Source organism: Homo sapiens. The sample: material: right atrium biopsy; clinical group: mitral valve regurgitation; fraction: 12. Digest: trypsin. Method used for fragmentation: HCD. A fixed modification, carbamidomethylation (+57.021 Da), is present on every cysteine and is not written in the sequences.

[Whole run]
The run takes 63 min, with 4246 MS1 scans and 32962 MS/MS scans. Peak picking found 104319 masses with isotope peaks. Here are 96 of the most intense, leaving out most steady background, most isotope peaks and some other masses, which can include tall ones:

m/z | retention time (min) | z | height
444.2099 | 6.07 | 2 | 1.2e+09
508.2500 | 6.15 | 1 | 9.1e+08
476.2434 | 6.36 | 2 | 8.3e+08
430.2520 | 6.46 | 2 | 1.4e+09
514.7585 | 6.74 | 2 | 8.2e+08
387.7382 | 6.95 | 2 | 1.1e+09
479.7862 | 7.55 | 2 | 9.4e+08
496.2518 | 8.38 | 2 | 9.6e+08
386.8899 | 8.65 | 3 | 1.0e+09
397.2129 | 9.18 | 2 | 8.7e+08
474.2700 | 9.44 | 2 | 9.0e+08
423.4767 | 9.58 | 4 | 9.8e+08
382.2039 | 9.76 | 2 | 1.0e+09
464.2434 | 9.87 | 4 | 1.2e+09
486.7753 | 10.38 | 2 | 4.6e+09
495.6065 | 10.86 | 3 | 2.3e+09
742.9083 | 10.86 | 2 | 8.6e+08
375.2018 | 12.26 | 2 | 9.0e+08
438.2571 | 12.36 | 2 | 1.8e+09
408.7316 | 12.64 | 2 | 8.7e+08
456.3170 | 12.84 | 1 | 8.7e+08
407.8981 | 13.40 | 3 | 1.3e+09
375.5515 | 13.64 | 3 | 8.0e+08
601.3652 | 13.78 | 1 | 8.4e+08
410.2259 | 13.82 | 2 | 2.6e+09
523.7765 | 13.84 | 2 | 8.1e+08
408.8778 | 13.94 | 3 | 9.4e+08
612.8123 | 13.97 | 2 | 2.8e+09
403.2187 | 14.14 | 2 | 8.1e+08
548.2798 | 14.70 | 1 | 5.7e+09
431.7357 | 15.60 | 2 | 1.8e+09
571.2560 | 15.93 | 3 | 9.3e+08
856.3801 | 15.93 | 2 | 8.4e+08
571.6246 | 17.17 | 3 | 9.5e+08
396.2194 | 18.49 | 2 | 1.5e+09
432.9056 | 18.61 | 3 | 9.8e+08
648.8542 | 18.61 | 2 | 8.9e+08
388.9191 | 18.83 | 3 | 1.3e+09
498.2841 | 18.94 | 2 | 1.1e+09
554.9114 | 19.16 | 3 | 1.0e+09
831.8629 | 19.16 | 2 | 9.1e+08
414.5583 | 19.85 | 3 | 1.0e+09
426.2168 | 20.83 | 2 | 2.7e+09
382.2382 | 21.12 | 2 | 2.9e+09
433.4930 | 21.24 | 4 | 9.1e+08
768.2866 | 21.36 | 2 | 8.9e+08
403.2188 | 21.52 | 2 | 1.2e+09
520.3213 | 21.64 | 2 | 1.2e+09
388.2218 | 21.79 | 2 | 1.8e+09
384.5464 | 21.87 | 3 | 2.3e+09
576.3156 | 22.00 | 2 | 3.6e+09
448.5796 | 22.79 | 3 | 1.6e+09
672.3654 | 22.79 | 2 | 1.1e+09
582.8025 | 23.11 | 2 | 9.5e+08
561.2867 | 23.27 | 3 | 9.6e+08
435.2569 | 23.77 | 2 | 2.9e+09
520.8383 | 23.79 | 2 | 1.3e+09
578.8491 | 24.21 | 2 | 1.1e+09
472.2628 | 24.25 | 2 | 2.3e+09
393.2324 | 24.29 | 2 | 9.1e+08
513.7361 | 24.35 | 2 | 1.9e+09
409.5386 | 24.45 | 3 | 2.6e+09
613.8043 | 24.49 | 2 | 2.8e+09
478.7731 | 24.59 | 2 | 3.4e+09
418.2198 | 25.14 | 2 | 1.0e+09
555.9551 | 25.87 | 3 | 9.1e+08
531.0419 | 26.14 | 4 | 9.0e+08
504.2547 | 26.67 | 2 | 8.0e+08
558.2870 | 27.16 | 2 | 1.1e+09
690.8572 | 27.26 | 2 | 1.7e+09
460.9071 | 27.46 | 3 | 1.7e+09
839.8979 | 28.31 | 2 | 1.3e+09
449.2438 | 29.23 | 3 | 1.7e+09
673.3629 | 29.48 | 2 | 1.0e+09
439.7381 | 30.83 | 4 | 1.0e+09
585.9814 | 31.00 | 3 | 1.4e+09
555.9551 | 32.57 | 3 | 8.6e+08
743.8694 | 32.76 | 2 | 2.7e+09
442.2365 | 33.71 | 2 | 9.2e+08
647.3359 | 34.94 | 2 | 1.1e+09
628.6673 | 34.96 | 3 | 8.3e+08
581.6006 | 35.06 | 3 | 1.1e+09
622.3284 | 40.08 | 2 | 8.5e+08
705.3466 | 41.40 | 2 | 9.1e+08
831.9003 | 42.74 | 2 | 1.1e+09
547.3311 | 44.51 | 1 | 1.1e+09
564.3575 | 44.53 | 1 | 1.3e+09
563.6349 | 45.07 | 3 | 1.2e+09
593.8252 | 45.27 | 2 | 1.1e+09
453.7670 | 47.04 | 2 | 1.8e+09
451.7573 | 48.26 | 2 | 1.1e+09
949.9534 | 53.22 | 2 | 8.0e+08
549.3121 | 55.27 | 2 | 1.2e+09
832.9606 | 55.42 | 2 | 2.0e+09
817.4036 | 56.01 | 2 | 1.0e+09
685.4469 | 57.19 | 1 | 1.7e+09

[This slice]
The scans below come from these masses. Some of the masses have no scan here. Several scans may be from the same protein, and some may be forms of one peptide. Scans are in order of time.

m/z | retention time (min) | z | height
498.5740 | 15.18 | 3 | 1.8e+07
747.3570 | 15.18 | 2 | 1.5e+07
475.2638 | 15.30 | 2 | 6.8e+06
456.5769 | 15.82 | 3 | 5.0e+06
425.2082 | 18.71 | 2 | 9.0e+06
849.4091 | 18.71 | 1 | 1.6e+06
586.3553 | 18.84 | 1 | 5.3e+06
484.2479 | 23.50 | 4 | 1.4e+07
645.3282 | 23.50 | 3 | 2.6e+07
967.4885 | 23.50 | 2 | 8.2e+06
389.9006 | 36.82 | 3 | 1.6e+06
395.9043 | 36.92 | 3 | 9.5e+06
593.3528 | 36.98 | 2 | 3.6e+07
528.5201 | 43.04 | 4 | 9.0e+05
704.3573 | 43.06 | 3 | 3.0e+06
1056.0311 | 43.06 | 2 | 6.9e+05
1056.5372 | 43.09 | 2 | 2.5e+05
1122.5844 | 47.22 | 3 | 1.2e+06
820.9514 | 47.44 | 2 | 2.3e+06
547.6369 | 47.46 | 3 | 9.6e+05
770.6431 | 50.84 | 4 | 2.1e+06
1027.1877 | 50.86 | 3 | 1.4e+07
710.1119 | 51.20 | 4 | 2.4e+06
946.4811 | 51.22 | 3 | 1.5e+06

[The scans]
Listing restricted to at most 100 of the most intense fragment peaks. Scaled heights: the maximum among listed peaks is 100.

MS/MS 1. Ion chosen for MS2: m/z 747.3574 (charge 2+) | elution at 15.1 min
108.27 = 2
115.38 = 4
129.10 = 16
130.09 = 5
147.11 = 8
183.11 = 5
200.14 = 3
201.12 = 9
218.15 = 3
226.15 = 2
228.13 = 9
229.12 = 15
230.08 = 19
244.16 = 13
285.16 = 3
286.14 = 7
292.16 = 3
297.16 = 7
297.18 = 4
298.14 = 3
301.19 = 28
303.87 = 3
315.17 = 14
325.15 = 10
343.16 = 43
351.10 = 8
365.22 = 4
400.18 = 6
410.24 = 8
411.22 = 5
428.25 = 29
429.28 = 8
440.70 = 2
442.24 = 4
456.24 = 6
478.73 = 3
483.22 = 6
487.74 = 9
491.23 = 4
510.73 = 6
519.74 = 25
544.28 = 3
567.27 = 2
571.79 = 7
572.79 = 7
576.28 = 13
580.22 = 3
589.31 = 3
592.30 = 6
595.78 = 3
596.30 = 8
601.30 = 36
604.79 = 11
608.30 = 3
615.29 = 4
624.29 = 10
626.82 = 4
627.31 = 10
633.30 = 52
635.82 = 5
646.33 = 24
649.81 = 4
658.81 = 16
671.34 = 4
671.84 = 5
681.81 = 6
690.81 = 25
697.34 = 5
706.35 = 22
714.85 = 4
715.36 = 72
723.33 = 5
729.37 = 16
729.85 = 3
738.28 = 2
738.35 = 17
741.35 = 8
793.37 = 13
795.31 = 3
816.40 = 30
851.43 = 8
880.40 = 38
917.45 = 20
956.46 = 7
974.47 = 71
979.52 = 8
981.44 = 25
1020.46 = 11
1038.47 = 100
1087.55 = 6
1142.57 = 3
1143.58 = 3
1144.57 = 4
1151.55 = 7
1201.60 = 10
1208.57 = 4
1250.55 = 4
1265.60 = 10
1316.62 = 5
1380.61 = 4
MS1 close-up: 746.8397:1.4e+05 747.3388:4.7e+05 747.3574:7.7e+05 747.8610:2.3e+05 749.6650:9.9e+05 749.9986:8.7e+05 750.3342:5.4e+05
Sequence: LN[+0.9840]GGLGTSM[+15.9949]GCKGPK (99%)
Peak annotations:
1038.47,y10
715.36,precursor-64^2
974.47,y10-64
633.30,y13^2
343.16,b4
880.40,y8
601.30,y13-64^2
816.40,y8-64
428.25,a5
301.19,y3
519.74,y10^2
690.81,y14^2
981.44,y9
646.33,y6
917.45,y9-64
230.08,N[+0.9840]GG internal
738.35,precursor-18^2
129.10,y1-18
658.81,y14-64^2
729.37,y7-64
229.12,b2
315.17,a4
576.28,y11^2
793.37,y7
244.16,y2
604.79,y12^2
1020.46,y10-18
325.15,b4-18
624.29,y13-18^2
1265.60,y13
1201.60,y13-64
228.13,GGL internal
201.12,a2
487.74,y10-64^2
147.11,y1
429.28,y4
596.30,b7-18
572.79,y12-64^2
286.14,b3
1151.55,y11
456.24,b5
681.81,y14-18^2
510.73,y10-18^2
130.09,y1-17
1316.62,y14-64
1380.61,y14
491.23,y9^2
1208.57,y12
1250.55,b13
595.78,y12-18^2
544.28,y11-64^2
285.16,GGLG internal
589.31,y5
440.70,y8^2
567.27,y11-18^2
226.15,y2-18

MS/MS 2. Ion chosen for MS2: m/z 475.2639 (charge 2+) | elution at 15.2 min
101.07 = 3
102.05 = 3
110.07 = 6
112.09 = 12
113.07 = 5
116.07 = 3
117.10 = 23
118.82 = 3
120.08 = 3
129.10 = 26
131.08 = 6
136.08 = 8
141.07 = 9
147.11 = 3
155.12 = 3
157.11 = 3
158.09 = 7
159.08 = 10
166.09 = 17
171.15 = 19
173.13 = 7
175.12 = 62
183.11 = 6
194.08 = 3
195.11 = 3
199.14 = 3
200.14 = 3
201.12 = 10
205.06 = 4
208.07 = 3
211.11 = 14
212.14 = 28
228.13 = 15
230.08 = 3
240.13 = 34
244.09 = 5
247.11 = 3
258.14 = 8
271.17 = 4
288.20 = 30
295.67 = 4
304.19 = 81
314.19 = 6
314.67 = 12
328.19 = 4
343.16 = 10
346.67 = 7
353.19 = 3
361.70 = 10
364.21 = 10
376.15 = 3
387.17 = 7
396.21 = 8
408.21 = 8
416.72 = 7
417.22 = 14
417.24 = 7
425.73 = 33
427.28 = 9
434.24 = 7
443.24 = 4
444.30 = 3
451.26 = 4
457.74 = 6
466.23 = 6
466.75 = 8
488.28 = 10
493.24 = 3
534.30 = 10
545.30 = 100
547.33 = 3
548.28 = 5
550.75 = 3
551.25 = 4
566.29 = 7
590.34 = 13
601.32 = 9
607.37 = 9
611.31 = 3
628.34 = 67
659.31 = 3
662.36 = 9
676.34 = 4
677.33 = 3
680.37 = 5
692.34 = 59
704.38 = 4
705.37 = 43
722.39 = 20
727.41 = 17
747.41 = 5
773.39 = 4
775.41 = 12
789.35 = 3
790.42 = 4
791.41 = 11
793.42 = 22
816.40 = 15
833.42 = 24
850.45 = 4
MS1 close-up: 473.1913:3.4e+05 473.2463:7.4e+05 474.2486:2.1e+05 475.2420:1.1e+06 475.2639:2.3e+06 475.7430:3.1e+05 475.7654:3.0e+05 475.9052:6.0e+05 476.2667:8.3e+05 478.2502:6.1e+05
Sequence: VQDYLRR (98%)
Peak annotations:
304.19,y4^2
175.12,y1
705.37,y5-17
425.73,y6^2
833.42,y6-17
722.39,y5
228.13,b2
417.22,y6-17^2
211.11,b2-17
590.34,y4-17
112.09,imm R-17
775.41,b6
361.70,y5^2
343.16,b3
607.37,y4
427.28,y3-17
136.08,imm Y
466.75,precursor-17^2
416.72,y6-18^2
158.09,y1-17
314.19,y2-17
548.28,DYLR internal
747.41,a6
704.38,y5-18
850.45,y6
295.67,y4-17^2
101.07,imm Q
444.30,y3
353.19,y5-17^2
157.11,y1-18
200.14,a2

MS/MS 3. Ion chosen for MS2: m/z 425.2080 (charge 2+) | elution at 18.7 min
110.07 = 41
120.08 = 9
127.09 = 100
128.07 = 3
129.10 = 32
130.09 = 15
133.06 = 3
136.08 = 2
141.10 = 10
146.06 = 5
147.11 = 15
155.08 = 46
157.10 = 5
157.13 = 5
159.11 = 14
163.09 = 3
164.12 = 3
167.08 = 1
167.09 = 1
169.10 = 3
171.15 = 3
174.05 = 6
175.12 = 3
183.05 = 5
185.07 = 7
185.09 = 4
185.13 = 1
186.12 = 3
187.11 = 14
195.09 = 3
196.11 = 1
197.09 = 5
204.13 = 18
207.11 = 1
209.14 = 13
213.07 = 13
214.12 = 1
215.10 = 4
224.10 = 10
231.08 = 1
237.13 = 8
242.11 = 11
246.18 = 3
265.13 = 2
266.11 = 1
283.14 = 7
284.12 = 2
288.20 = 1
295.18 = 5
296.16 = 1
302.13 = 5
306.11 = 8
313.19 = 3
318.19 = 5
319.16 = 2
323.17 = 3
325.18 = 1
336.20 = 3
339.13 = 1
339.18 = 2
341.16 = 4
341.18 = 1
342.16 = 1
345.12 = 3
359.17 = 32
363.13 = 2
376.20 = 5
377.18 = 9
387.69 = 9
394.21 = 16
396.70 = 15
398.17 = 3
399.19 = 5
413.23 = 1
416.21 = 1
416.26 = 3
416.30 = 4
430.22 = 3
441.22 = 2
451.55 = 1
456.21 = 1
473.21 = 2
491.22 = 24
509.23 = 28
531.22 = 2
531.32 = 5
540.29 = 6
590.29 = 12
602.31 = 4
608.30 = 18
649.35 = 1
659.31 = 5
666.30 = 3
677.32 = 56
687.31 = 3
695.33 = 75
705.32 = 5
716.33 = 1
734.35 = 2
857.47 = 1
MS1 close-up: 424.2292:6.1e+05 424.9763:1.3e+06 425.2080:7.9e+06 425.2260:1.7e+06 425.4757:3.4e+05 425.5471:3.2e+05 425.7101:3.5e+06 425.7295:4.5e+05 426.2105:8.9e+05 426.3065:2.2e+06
Sequence: GPSVDW[+3.9949]GK (90%)
Peak annotations:
127.09,a2
695.33,y6
677.32,y6-18
155.08,b2
129.10,y1-18
509.23,y4
491.22,y4-18
608.30,y5
204.13,y2
394.21,y3
396.70,y7^2
147.11,y1
130.09,y1-17
187.11,y2-17
590.29,y5-18
242.11,b3
224.10,b3-18
377.18,y3-17
387.69,y7-18^2
306.11,DW[+3.9949] internal
157.10,PS-28 internal
302.13,SVD internal
376.20,y3-18
399.19,PSVD internal
185.09,PS internal
215.10,VD internal
186.12,y2-18
323.17,b4-18
313.19,a4
363.13,DW[+3.9949]G internal
284.12,SVD-18 internal
167.08,PS-18 internal
214.12,a3
456.21,b5
341.18,b4

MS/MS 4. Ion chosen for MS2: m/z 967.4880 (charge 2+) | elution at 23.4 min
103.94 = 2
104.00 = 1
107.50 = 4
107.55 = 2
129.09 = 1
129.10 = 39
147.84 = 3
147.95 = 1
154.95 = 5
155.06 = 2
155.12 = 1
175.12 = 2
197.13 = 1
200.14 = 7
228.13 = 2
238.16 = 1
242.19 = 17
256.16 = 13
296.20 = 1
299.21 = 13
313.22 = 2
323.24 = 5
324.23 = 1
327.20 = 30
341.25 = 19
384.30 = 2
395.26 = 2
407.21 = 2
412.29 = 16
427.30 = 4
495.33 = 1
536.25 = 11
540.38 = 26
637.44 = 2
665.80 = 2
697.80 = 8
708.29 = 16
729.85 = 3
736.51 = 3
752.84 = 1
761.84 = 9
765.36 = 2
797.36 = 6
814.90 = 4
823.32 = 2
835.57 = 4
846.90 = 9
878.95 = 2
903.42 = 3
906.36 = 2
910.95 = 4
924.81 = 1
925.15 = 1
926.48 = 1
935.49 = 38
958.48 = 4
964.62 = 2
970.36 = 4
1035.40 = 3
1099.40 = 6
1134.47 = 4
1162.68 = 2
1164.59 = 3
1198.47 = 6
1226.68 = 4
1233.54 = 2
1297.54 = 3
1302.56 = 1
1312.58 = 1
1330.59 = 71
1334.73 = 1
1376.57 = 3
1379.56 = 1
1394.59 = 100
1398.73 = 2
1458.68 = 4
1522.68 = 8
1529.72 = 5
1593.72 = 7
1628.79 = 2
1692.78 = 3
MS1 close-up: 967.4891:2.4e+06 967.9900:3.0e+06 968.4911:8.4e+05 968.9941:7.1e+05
Sequence: IKVAKPVVEM[+15.9949]DGDEMTR (99%)
Peak annotations:
1394.59,y12
1330.59,y12-64
935.49,precursor-64^2
540.38,b5
341.25,b3
242.19,b2
708.29,y6
412.29,b4
299.21,KVA internal
536.25,y4
846.90,y15^2
761.84,y13^2
1522.68,y13
697.80,y12^2
200.14,AK internal
1593.72,y14
1198.47,y10
1099.40,y9
797.36,y14^2
323.24,b3-18
1529.72,y14-64
958.48,precursor-18^2
910.95,y16^2
427.30,KVAK internal
814.90,y15-64^2
835.57,b8
1458.68,y13-64
1134.47,y10-64
970.36,y8
1226.68,b11
1035.40,y9-64
1376.57,y12-18
736.51,b7
1297.54,y11
729.85,y13-64^2
1692.78,y15
906.36,y8-64
878.95,y16-64^2
384.30,a4
1398.73,b13
407.21,y3
175.12,y1
823.32,y7
964.62,b9
1233.54,y11-64
665.80,y12-64^2
1628.79,y15-64
765.36,y14-64^2
637.44,b6
395.26,b4-17
1162.68,b11-64
324.23,b3-17
1334.73,b13-64
197.13,PV internal
752.84,y13-18^2
296.20,PVV internal

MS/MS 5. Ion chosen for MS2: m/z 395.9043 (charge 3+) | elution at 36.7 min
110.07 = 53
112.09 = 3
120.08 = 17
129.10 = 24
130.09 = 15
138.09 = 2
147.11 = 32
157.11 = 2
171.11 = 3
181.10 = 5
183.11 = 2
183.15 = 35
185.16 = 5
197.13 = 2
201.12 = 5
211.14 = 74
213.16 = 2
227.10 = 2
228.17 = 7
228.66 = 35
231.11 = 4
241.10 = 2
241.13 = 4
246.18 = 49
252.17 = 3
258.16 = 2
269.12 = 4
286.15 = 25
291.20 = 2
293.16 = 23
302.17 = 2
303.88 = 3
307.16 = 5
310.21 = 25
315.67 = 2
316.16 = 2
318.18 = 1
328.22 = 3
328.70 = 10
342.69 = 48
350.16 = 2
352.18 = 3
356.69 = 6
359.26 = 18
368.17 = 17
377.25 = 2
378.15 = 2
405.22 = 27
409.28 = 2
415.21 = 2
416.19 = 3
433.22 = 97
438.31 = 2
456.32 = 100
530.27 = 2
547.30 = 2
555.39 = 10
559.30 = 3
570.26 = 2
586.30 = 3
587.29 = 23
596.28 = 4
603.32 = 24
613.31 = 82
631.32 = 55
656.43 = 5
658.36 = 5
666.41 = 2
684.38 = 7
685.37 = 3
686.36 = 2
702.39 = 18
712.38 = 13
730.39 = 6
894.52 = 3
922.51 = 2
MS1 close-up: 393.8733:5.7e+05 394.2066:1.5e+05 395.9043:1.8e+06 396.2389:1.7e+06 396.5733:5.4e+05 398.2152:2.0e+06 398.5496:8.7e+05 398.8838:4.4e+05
Sequence: REFPTVPLVK (99%)
Peak annotations:
456.32,y4
433.22,b3
613.31,b5-18
211.14,PL internal
631.32,b5
246.18,y2
183.15,PL-28 internal
228.66,y4^2
147.11,y1
405.22,a3
286.15,b2
310.21,VPL internal
603.32,a5
129.10,y1-18
359.26,y3
702.39,a6
120.08,imm F
130.09,y1-17
712.38,b6-18
555.39,y5
228.17,y2-18
730.39,b6
356.69,b6-18^2
307.16,b5-18^2
656.43,y6
201.12,TV internal
185.16,LV-28 internal
269.12,b2-17
416.19,b3-17
112.09,imm R-17
258.16,a2
197.13,VP internal
183.11,TV-18 internal
530.27,b4
409.28,VPLV internal
213.16,LV internal
922.51,b8-18
415.21,b3-18
316.16,b5^2
377.25,y7^2
438.31,y4-18

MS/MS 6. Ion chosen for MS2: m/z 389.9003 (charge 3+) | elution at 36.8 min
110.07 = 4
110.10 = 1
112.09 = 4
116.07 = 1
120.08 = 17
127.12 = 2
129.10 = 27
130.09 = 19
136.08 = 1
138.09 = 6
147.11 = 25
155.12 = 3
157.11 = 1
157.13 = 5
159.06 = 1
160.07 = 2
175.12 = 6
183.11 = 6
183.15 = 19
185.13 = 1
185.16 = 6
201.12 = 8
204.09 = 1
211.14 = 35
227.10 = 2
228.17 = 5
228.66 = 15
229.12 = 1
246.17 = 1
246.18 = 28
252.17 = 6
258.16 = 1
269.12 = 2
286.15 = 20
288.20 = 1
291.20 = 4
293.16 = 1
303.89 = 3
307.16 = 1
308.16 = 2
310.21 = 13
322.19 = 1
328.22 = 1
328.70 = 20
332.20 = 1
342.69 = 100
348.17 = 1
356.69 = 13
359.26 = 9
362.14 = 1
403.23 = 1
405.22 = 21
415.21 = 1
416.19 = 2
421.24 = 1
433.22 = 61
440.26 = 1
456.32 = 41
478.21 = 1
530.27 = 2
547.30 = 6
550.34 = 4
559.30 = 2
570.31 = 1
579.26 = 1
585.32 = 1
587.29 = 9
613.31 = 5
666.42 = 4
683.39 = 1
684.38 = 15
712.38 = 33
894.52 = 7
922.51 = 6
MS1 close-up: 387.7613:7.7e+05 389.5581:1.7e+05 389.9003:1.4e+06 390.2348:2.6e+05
Against scan 5, this peptide measures about 18.01 Da lighter. Recurring here: scan 5's b2, b3, b4, y1, y2, y3, y4 and y4^2. Moved by the same mass, divided by the ion's charge: scan 5's b5 to 613.31, b5^2 to 307.16, b6 to 712.38.
Sequence: REFPT[-18.0106]VPLVK (90%)
Peak annotations:
433.22,b3
456.32,y4
211.14,PL internal
712.38,b6
246.18,y2
129.10,y1-18
147.11,y1
286.15,b2
130.09,y1-17
183.15,PL-28 internal
120.08,imm F
684.38,a6
228.66,y4^2
356.69,b6^2
310.21,VPL internal
359.26,y3
894.52,a8
183.11,T[-18.0106]V internal
922.51,b8
613.31,b5
228.17,y2-18
112.09,imm R-17
155.12,T[-18.0106]V-28 internal
530.27,b4
269.12,b2-17
416.19,b3-17
415.21,b3-18
307.16,b5^2
258.16,a2
585.32,a5

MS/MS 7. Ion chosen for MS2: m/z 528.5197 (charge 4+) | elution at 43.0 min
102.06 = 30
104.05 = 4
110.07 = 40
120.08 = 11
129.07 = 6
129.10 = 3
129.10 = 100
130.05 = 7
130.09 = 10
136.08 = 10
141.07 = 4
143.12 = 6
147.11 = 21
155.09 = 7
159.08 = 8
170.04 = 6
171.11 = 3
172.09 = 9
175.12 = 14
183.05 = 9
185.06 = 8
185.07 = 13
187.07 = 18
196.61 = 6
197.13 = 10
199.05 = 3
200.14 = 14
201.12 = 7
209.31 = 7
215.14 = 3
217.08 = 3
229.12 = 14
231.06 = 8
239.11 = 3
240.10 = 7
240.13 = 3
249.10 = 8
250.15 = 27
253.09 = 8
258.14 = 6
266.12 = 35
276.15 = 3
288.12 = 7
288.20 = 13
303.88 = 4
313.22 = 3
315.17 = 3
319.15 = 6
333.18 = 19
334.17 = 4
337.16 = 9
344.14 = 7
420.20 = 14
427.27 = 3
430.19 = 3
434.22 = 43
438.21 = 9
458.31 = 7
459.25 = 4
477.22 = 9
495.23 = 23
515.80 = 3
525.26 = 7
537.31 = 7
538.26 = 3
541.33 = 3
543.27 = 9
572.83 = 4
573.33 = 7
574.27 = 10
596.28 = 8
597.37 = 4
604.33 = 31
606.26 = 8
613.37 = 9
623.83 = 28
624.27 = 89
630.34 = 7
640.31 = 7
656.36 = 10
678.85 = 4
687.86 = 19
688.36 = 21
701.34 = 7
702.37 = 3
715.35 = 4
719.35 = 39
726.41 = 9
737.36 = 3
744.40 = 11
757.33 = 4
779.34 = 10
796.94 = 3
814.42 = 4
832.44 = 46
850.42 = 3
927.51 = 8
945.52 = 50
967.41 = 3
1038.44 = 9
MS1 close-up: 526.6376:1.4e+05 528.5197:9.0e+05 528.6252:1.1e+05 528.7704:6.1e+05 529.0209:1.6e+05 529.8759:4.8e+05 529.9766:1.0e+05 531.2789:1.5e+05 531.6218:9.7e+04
Sequence: HQATGELDDAKIIDGLTGEK (99%)
Peak annotations:
129.10,y1-18
624.27,b6
945.52,y9
832.44,y8
434.22,y4
110.07,imm H
719.35,y7
266.12,b2
604.33,y6
102.06,imm E
495.23,b5
688.36,y13^2 M+1
147.11,y1
687.86,y13^2
333.18,y3
187.07,GE internal
229.12,LD internal
200.14,AK internal
420.20,b4-18
744.40,y14^2
130.09,y1-17
197.13,LT-18 internal
438.21,b4
337.16,b3
477.22,b5-18
1038.44,b10
231.06,DD internal
596.28,a6
606.26,b6-18
927.51,y9-18
249.10,b2-17
159.08,TG internal
344.14,LDD internal
640.31,b12^2
630.34,y12^2
701.34,y7-18
288.12,TGE internal
201.12,LD-28 internal
537.31,y10^2
258.14,y2-18
143.12,GL-28 internal
319.15,b3-18
572.83,y11^2
678.85,y13-18^2
814.42,y8-18
141.07,TG-18 internal
276.15,y2
967.41,b9
215.14,LT internal
315.17,y3-18
171.11,GL internal
737.36,b7
313.22,AKI internal
239.11,b5-18^2
430.19,DDAK internal

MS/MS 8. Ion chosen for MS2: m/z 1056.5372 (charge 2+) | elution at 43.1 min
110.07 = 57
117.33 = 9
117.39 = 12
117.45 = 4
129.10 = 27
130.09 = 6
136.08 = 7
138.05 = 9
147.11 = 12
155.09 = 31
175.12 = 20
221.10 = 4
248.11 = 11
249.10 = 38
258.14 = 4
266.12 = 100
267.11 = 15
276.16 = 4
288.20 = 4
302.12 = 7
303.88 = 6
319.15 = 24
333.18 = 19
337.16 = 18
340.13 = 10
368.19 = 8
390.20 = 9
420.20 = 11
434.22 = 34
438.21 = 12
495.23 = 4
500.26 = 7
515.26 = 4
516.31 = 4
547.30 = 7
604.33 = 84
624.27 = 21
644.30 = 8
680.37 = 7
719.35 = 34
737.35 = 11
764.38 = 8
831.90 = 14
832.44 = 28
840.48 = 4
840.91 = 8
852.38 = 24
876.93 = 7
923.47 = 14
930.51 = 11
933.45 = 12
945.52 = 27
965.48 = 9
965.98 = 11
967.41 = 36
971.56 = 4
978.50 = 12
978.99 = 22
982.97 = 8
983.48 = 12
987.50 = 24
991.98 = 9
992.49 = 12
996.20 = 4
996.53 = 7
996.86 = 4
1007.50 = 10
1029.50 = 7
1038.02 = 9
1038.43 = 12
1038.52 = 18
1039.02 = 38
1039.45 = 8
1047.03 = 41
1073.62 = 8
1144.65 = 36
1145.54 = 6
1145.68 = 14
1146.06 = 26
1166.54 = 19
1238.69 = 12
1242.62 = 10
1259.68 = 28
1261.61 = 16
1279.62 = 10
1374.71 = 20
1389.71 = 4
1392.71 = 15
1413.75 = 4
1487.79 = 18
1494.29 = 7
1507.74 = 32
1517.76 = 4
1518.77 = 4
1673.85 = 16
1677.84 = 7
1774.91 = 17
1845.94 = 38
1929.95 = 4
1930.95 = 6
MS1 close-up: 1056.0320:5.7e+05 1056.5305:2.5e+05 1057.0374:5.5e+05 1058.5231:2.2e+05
Sequence: HQATGELDDAKIIDGLTGEK with an M+1 precursor (99%)
Peak annotations:
266.12,b2
604.33,y6
110.07,imm H
1047.03,precursor-18^2
1845.94,y18
249.10,b2-17
1144.65,y11
967.41,b9
434.22,y4
719.35,y7
1507.74,b14
1259.68,y12
832.44,y8
945.52,y9
129.10,y1-18
987.50,y19^2
319.15,b3-18
852.38,b8
978.99,y19-17^2
624.27,b6
1374.71,y13
1166.54,b11
333.18,y3
337.16,b3
1487.79,y14
1774.91,y17
1673.85,y16
1261.61,b12-18
1392.71,b13
923.47,y18^2
147.11,y1
978.50,y19-18^2
438.21,b4
1038.43,b10
983.48,b19^2 M+1
248.11,b2-18
420.20,b4-18
737.35,b7
1279.62,b12
982.97,b19^2
1073.62,y10
1677.84,b16
547.30,y5
130.09,y1-17
495.23,b5
276.16,y2
258.14,y2-18

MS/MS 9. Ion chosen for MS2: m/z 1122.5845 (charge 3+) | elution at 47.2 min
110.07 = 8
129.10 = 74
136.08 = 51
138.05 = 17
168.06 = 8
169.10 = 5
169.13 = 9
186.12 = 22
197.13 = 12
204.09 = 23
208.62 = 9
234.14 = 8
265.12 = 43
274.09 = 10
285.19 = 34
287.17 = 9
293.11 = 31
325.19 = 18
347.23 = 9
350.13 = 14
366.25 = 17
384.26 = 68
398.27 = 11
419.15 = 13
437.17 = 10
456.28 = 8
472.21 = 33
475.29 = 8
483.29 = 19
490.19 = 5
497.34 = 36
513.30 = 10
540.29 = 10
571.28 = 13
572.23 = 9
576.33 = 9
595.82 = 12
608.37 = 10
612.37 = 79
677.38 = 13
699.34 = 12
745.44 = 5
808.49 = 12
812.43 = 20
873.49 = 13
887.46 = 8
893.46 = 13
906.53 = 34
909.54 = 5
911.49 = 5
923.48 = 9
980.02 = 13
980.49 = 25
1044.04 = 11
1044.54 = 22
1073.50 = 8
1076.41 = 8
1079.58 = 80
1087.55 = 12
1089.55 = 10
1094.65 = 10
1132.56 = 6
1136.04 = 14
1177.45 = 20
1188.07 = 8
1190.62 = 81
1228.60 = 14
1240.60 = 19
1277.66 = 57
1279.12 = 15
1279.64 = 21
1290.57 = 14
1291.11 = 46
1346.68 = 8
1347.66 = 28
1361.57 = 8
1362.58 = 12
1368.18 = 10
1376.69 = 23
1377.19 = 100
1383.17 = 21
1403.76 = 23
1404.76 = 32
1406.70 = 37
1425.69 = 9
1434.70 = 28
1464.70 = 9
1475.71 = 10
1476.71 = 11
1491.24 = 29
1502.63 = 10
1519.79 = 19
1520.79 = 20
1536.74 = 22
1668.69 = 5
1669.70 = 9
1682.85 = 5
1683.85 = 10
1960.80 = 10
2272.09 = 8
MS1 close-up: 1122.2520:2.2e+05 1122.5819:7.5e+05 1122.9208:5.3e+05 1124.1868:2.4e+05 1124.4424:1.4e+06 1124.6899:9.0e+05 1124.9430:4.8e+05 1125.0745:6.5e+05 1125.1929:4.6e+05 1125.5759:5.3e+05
Sequence: VGKVIDPVTGKPCAGTTYLESPLSSETTQLSK with an M+2 precursor (99%)
Peak annotations:
1377.19,y26^2 M+1
1190.62,y11
612.37,b6
129.10,a2
384.26,b4
1277.66,y12
136.08,imm Y
265.12,TY internal
1406.70,y13
497.34,b5
285.19,b3
1404.76,b14-18
980.49,y9
1376.69,y26^2
186.12,GK internal
1044.54,b20^2 M+1
1520.79,y14 M+1
483.29,PVTGK internal
1519.79,y14
366.25,b4-18
677.38,y6
893.46,y8
595.82,y11^2
808.49,b8
197.13,PV internal
1087.55,b21^2
1044.04,b20^2
398.27,GKVI internal
1368.18,y26-17^2
1683.85,y15 M+1
1094.65,b11
347.23,y3
576.33,y5
287.17,TGK internal
169.13,PV-28 internal
1425.69,y27-17^2
456.28,KVID internal
234.14,y2
475.29,y4
1682.85,y15
909.54,b9

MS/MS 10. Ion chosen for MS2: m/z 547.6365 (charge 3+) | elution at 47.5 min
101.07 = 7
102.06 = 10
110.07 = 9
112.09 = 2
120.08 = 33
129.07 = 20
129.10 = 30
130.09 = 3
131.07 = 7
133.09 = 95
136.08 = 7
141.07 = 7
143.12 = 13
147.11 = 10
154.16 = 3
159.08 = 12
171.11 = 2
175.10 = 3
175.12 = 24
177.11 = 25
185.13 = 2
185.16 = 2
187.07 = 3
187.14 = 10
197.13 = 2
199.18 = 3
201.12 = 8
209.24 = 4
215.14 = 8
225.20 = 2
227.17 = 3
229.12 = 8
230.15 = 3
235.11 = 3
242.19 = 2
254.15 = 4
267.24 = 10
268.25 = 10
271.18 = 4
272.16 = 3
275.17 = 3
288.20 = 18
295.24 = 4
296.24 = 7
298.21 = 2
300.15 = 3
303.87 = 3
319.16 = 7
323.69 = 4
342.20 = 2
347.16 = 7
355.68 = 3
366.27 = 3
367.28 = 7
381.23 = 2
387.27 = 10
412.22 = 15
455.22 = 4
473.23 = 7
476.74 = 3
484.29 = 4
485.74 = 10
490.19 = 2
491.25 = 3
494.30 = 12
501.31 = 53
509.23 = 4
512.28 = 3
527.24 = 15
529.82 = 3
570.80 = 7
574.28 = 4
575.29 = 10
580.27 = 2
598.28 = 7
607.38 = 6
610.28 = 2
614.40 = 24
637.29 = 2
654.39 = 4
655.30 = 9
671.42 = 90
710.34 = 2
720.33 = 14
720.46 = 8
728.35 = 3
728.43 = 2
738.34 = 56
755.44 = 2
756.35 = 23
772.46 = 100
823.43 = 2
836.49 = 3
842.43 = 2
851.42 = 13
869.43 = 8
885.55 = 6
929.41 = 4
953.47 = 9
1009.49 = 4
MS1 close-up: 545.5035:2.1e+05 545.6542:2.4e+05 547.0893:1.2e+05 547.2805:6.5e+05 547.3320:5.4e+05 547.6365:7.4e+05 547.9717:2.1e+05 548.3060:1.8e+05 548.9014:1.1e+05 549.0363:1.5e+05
Sequence: [-17.0265]-QATKDAGTITGLNVLR (99%)
Peak annotations:
772.46,y7
671.42,y6
738.34,b8-18
501.31,y4
175.12,y1
614.40,y5
756.35,b8
129.07,AG internal
288.20,y2
412.22,b4
527.24,b5
143.12,GL-28 internal
851.42,b9-18
159.08,GT internal
387.27,y3
485.74,b10^2
187.14,TI-28 internal
655.30,b7
215.14,TI internal
869.43,b9
101.07,imm Q
141.07,GT-18 internal
598.28,b6
885.55,y8
509.23,b5-18
484.29,y4-17
254.15,GTI-18 internal
1009.49,b11-18
271.18,y2-17
654.39,y6-17
476.74,b10-18^2
272.16,GTI internal
230.15,TK internal
728.35,a8
187.07,DA internal
197.13,TI-18 internal
112.09,imm R-17
755.44,y7-17
171.11,GL internal
580.27,b6-18
637.29,b7-18

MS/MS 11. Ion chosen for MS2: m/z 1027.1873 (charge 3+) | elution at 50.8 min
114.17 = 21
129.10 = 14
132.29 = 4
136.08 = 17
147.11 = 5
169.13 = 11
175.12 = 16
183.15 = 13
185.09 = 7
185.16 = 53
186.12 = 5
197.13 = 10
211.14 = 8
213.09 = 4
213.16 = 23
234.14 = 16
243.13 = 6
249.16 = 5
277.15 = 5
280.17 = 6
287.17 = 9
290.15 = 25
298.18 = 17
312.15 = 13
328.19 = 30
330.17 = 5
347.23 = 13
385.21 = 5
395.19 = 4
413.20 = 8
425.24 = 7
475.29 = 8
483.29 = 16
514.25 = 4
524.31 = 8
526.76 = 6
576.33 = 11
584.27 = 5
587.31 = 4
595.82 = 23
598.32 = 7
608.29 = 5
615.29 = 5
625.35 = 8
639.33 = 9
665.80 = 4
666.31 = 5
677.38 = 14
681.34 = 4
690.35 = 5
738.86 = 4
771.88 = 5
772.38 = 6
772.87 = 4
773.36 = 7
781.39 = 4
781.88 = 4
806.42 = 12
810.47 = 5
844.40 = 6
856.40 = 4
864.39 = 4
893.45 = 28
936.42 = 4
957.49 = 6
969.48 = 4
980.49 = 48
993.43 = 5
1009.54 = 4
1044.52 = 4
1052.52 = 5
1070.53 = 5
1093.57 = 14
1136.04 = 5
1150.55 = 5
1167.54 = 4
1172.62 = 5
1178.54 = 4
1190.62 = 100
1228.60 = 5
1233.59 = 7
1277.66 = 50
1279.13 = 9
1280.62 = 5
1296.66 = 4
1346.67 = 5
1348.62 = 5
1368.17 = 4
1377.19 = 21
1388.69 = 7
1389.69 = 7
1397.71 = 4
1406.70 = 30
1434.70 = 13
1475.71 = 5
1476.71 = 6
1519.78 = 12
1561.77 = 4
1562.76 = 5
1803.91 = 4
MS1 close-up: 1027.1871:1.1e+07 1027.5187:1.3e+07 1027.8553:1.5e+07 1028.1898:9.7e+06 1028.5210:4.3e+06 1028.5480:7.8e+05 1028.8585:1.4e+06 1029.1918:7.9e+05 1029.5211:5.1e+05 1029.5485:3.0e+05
Sequence: VIDPVTGKPCAGTTYLESPLSSETTQLSK (99%)
Peak annotations:
1190.62,y11
185.16,a2
1277.66,y12
980.49,y9
328.19,b3
1406.70,y13
893.45,y8
595.82,y11^2
213.16,b2
298.18,PVT internal
136.08,imm Y
483.29,PVTGK internal
234.14,y2
677.38,y6
1093.57,y10
129.10,y1-18
312.15,DPV internal
183.15,PL-28 internal
347.23,y3
1519.78,y14
806.42,y7
169.13,PV-28 internal
576.33,y5
197.13,PV internal
639.33,y12^2
287.17,TGK internal
413.20,DPVT internal
524.31,b5
211.14,PL internal
625.35,b6
475.29,y4
1389.69,y13-18 M+1
1388.69,y13-18
185.09,SP internal
425.24,b4
772.38,b15-18^2 M+1
280.17,PVT-18 internal
243.13,LE internal
249.16,YL-28 internal
771.88,b15-18^2
690.35,b14-18^2
147.11,y1
330.17,LES internal
810.47,b8
1172.62,y11-18
277.15,YL internal
615.29,PLSSET internal
186.12,GK internal
385.21,SPLS internal
1397.71,b14
514.25,PLSSE internal
213.09,DP internal
1296.66,b13
1368.17,y26-17^2

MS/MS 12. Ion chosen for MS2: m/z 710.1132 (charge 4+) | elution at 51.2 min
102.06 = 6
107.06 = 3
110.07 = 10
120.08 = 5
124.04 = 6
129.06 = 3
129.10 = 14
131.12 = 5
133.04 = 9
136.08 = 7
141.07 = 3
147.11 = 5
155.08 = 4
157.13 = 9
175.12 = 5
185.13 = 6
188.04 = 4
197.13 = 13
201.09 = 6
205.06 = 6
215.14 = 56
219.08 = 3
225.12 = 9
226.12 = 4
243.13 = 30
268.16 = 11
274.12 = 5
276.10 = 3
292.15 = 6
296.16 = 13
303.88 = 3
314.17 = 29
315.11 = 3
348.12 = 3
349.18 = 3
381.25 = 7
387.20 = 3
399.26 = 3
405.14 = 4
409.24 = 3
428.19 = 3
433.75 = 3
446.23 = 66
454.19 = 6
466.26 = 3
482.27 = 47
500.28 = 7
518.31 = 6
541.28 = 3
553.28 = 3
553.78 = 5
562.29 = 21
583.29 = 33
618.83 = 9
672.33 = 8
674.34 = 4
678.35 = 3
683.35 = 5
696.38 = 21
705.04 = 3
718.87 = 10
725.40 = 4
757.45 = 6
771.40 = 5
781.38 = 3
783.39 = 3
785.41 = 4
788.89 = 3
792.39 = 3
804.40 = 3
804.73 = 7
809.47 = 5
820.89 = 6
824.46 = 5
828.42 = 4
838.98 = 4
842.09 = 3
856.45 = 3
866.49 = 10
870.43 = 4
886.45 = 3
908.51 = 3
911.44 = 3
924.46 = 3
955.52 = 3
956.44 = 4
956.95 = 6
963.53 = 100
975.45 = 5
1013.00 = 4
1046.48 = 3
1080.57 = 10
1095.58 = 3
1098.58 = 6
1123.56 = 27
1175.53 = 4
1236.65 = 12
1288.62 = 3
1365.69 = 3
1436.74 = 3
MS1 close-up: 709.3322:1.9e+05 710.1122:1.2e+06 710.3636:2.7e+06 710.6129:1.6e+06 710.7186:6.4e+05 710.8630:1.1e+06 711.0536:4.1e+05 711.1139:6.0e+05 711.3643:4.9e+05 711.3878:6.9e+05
Sequence: ELALGSNKLGDVGM[+15.9949]AELCPGLLHPSSR (99%)
Peak annotations:
963.53,y9
446.23,y4
215.14,a2
482.27,y9^2
583.29,y5
243.13,b2
314.17,b3
1123.56,y10
562.29,y10^2
696.38,y6
296.16,b3-18
1236.65,y11
268.16,PGL internal
110.07,imm H
1080.57,b11-18
718.87,y13^2
866.49,y8
157.13,LA-28 internal
133.04,imm C(cam)
225.12,b2-18
618.83,y11^2
804.73,y23^3 M+1
381.25,PGLL internal
292.15,y5^2
820.89,y15^2
201.09,AE internal
1098.58,b11
185.13,LA internal
205.06,GM[+15.9949] internal
102.06,a1
518.31,PGLLH internal
683.35,y12^2
175.12,y1
274.12,LC internal
809.47,y7
553.78,y10-17^2
870.43,y16^2
405.14,GM[+15.9949]AE internal
1013.00,y19^2
674.34,y12-18^2
155.08,PG internal
788.89,y15-64^2
466.26,b5-18
433.75,y8^2
276.10,GM[+15.9949]A internal
804.40,y23^3
1365.69,y12
1436.74,y13
315.11,CPG internal
349.18,y3
541.28,b11-17^2
387.20,GSNK internal
553.28,y10-18^2
409.24,b4-18
219.08,M[+15.9949]A internal
792.39,y14^2
908.51,b9-18
348.12,M[+15.9949]AE internal
842.09,y24^3
428.19,LCPG internal

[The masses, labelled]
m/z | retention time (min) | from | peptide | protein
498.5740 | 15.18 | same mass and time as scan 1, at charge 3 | LN[+0.9840]GGLGTSM[+15.9949]GCKGPK | UGP2
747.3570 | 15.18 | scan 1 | LN[+0.9840]GGLGTSM[+15.9949]GCKGPK | UGP2
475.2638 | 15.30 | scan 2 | VQDYLRR | UGP2
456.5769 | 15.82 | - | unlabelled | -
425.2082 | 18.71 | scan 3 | GPSVDW[+3.9949]GK | UGP2
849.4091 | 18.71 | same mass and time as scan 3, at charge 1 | GPSVDW[+3.9949]GK | UGP2
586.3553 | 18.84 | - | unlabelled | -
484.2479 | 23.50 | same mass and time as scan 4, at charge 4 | IKVAKPVVEM[+15.9949]DGDEMTR | IDH2
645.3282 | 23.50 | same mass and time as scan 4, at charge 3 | IKVAKPVVEM[+15.9949]DGDEMTR | IDH2
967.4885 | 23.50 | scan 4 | IKVAKPVVEM[+15.9949]DGDEMTR | IDH2
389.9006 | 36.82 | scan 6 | REFPT[-18.0106]VPLVK | UGP2
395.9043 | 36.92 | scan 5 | REFPTVPLVK | UGP2
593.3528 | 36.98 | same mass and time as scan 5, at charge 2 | REFPTVPLVK | UGP2
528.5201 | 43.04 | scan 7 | HQATGELDDAKIIDGLTGEK | VWA8
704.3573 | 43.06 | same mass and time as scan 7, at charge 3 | HQATGELDDAKIIDGLTGEK | VWA8
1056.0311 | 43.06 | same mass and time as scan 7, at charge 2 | HQATGELDDAKIIDGLTGEK | VWA8
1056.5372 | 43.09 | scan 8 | HQATGELDDAKIIDGLTGEK with an M+1 precursor | VWA8
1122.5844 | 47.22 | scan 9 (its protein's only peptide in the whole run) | VGKVIDPVTGKPCAGTTYLESPLSSETTQLSK with an M+2 precursor | MRPS17 (rests on one peptide)
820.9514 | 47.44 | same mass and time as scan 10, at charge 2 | [-17.0265]-QATKDAGTITGLNVLR | HSPA2
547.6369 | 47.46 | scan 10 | [-17.0265]-QATKDAGTITGLNVLR | HSPA2
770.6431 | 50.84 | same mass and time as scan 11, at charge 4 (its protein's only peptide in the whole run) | VIDPVTGKPCAGTTYLESPLSSETTQLSK | MRPS17 (rests on one peptide)
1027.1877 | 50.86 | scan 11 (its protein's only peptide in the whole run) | VIDPVTGKPCAGTTYLESPLSSETTQLSK | MRPS17 (rests on one peptide)
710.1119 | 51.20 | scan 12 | ELALGSNKLGDVGM[+15.9949]AELCPGLLHPSSR | RNH1
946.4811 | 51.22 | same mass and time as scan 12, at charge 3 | ELALGSNKLGDVGM[+15.9949]AELCPGLLHPSSR | RNH1

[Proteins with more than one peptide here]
- Scans 1, 2, 3, 5 and 6: 4 peptides of UTP--glucose-1-phosphate uridylyltransferase (UGP2, Q16851). These scans cover residues 70-77, 113-127, 422-431 and 439-445 of its 508 residues.
- Scans 9 and 11: 2 peptides of Small ribosomal subunit protein uS17m (MRPS17, Q9Y2R5). These scans cover residues 88-119 of its 130 residues.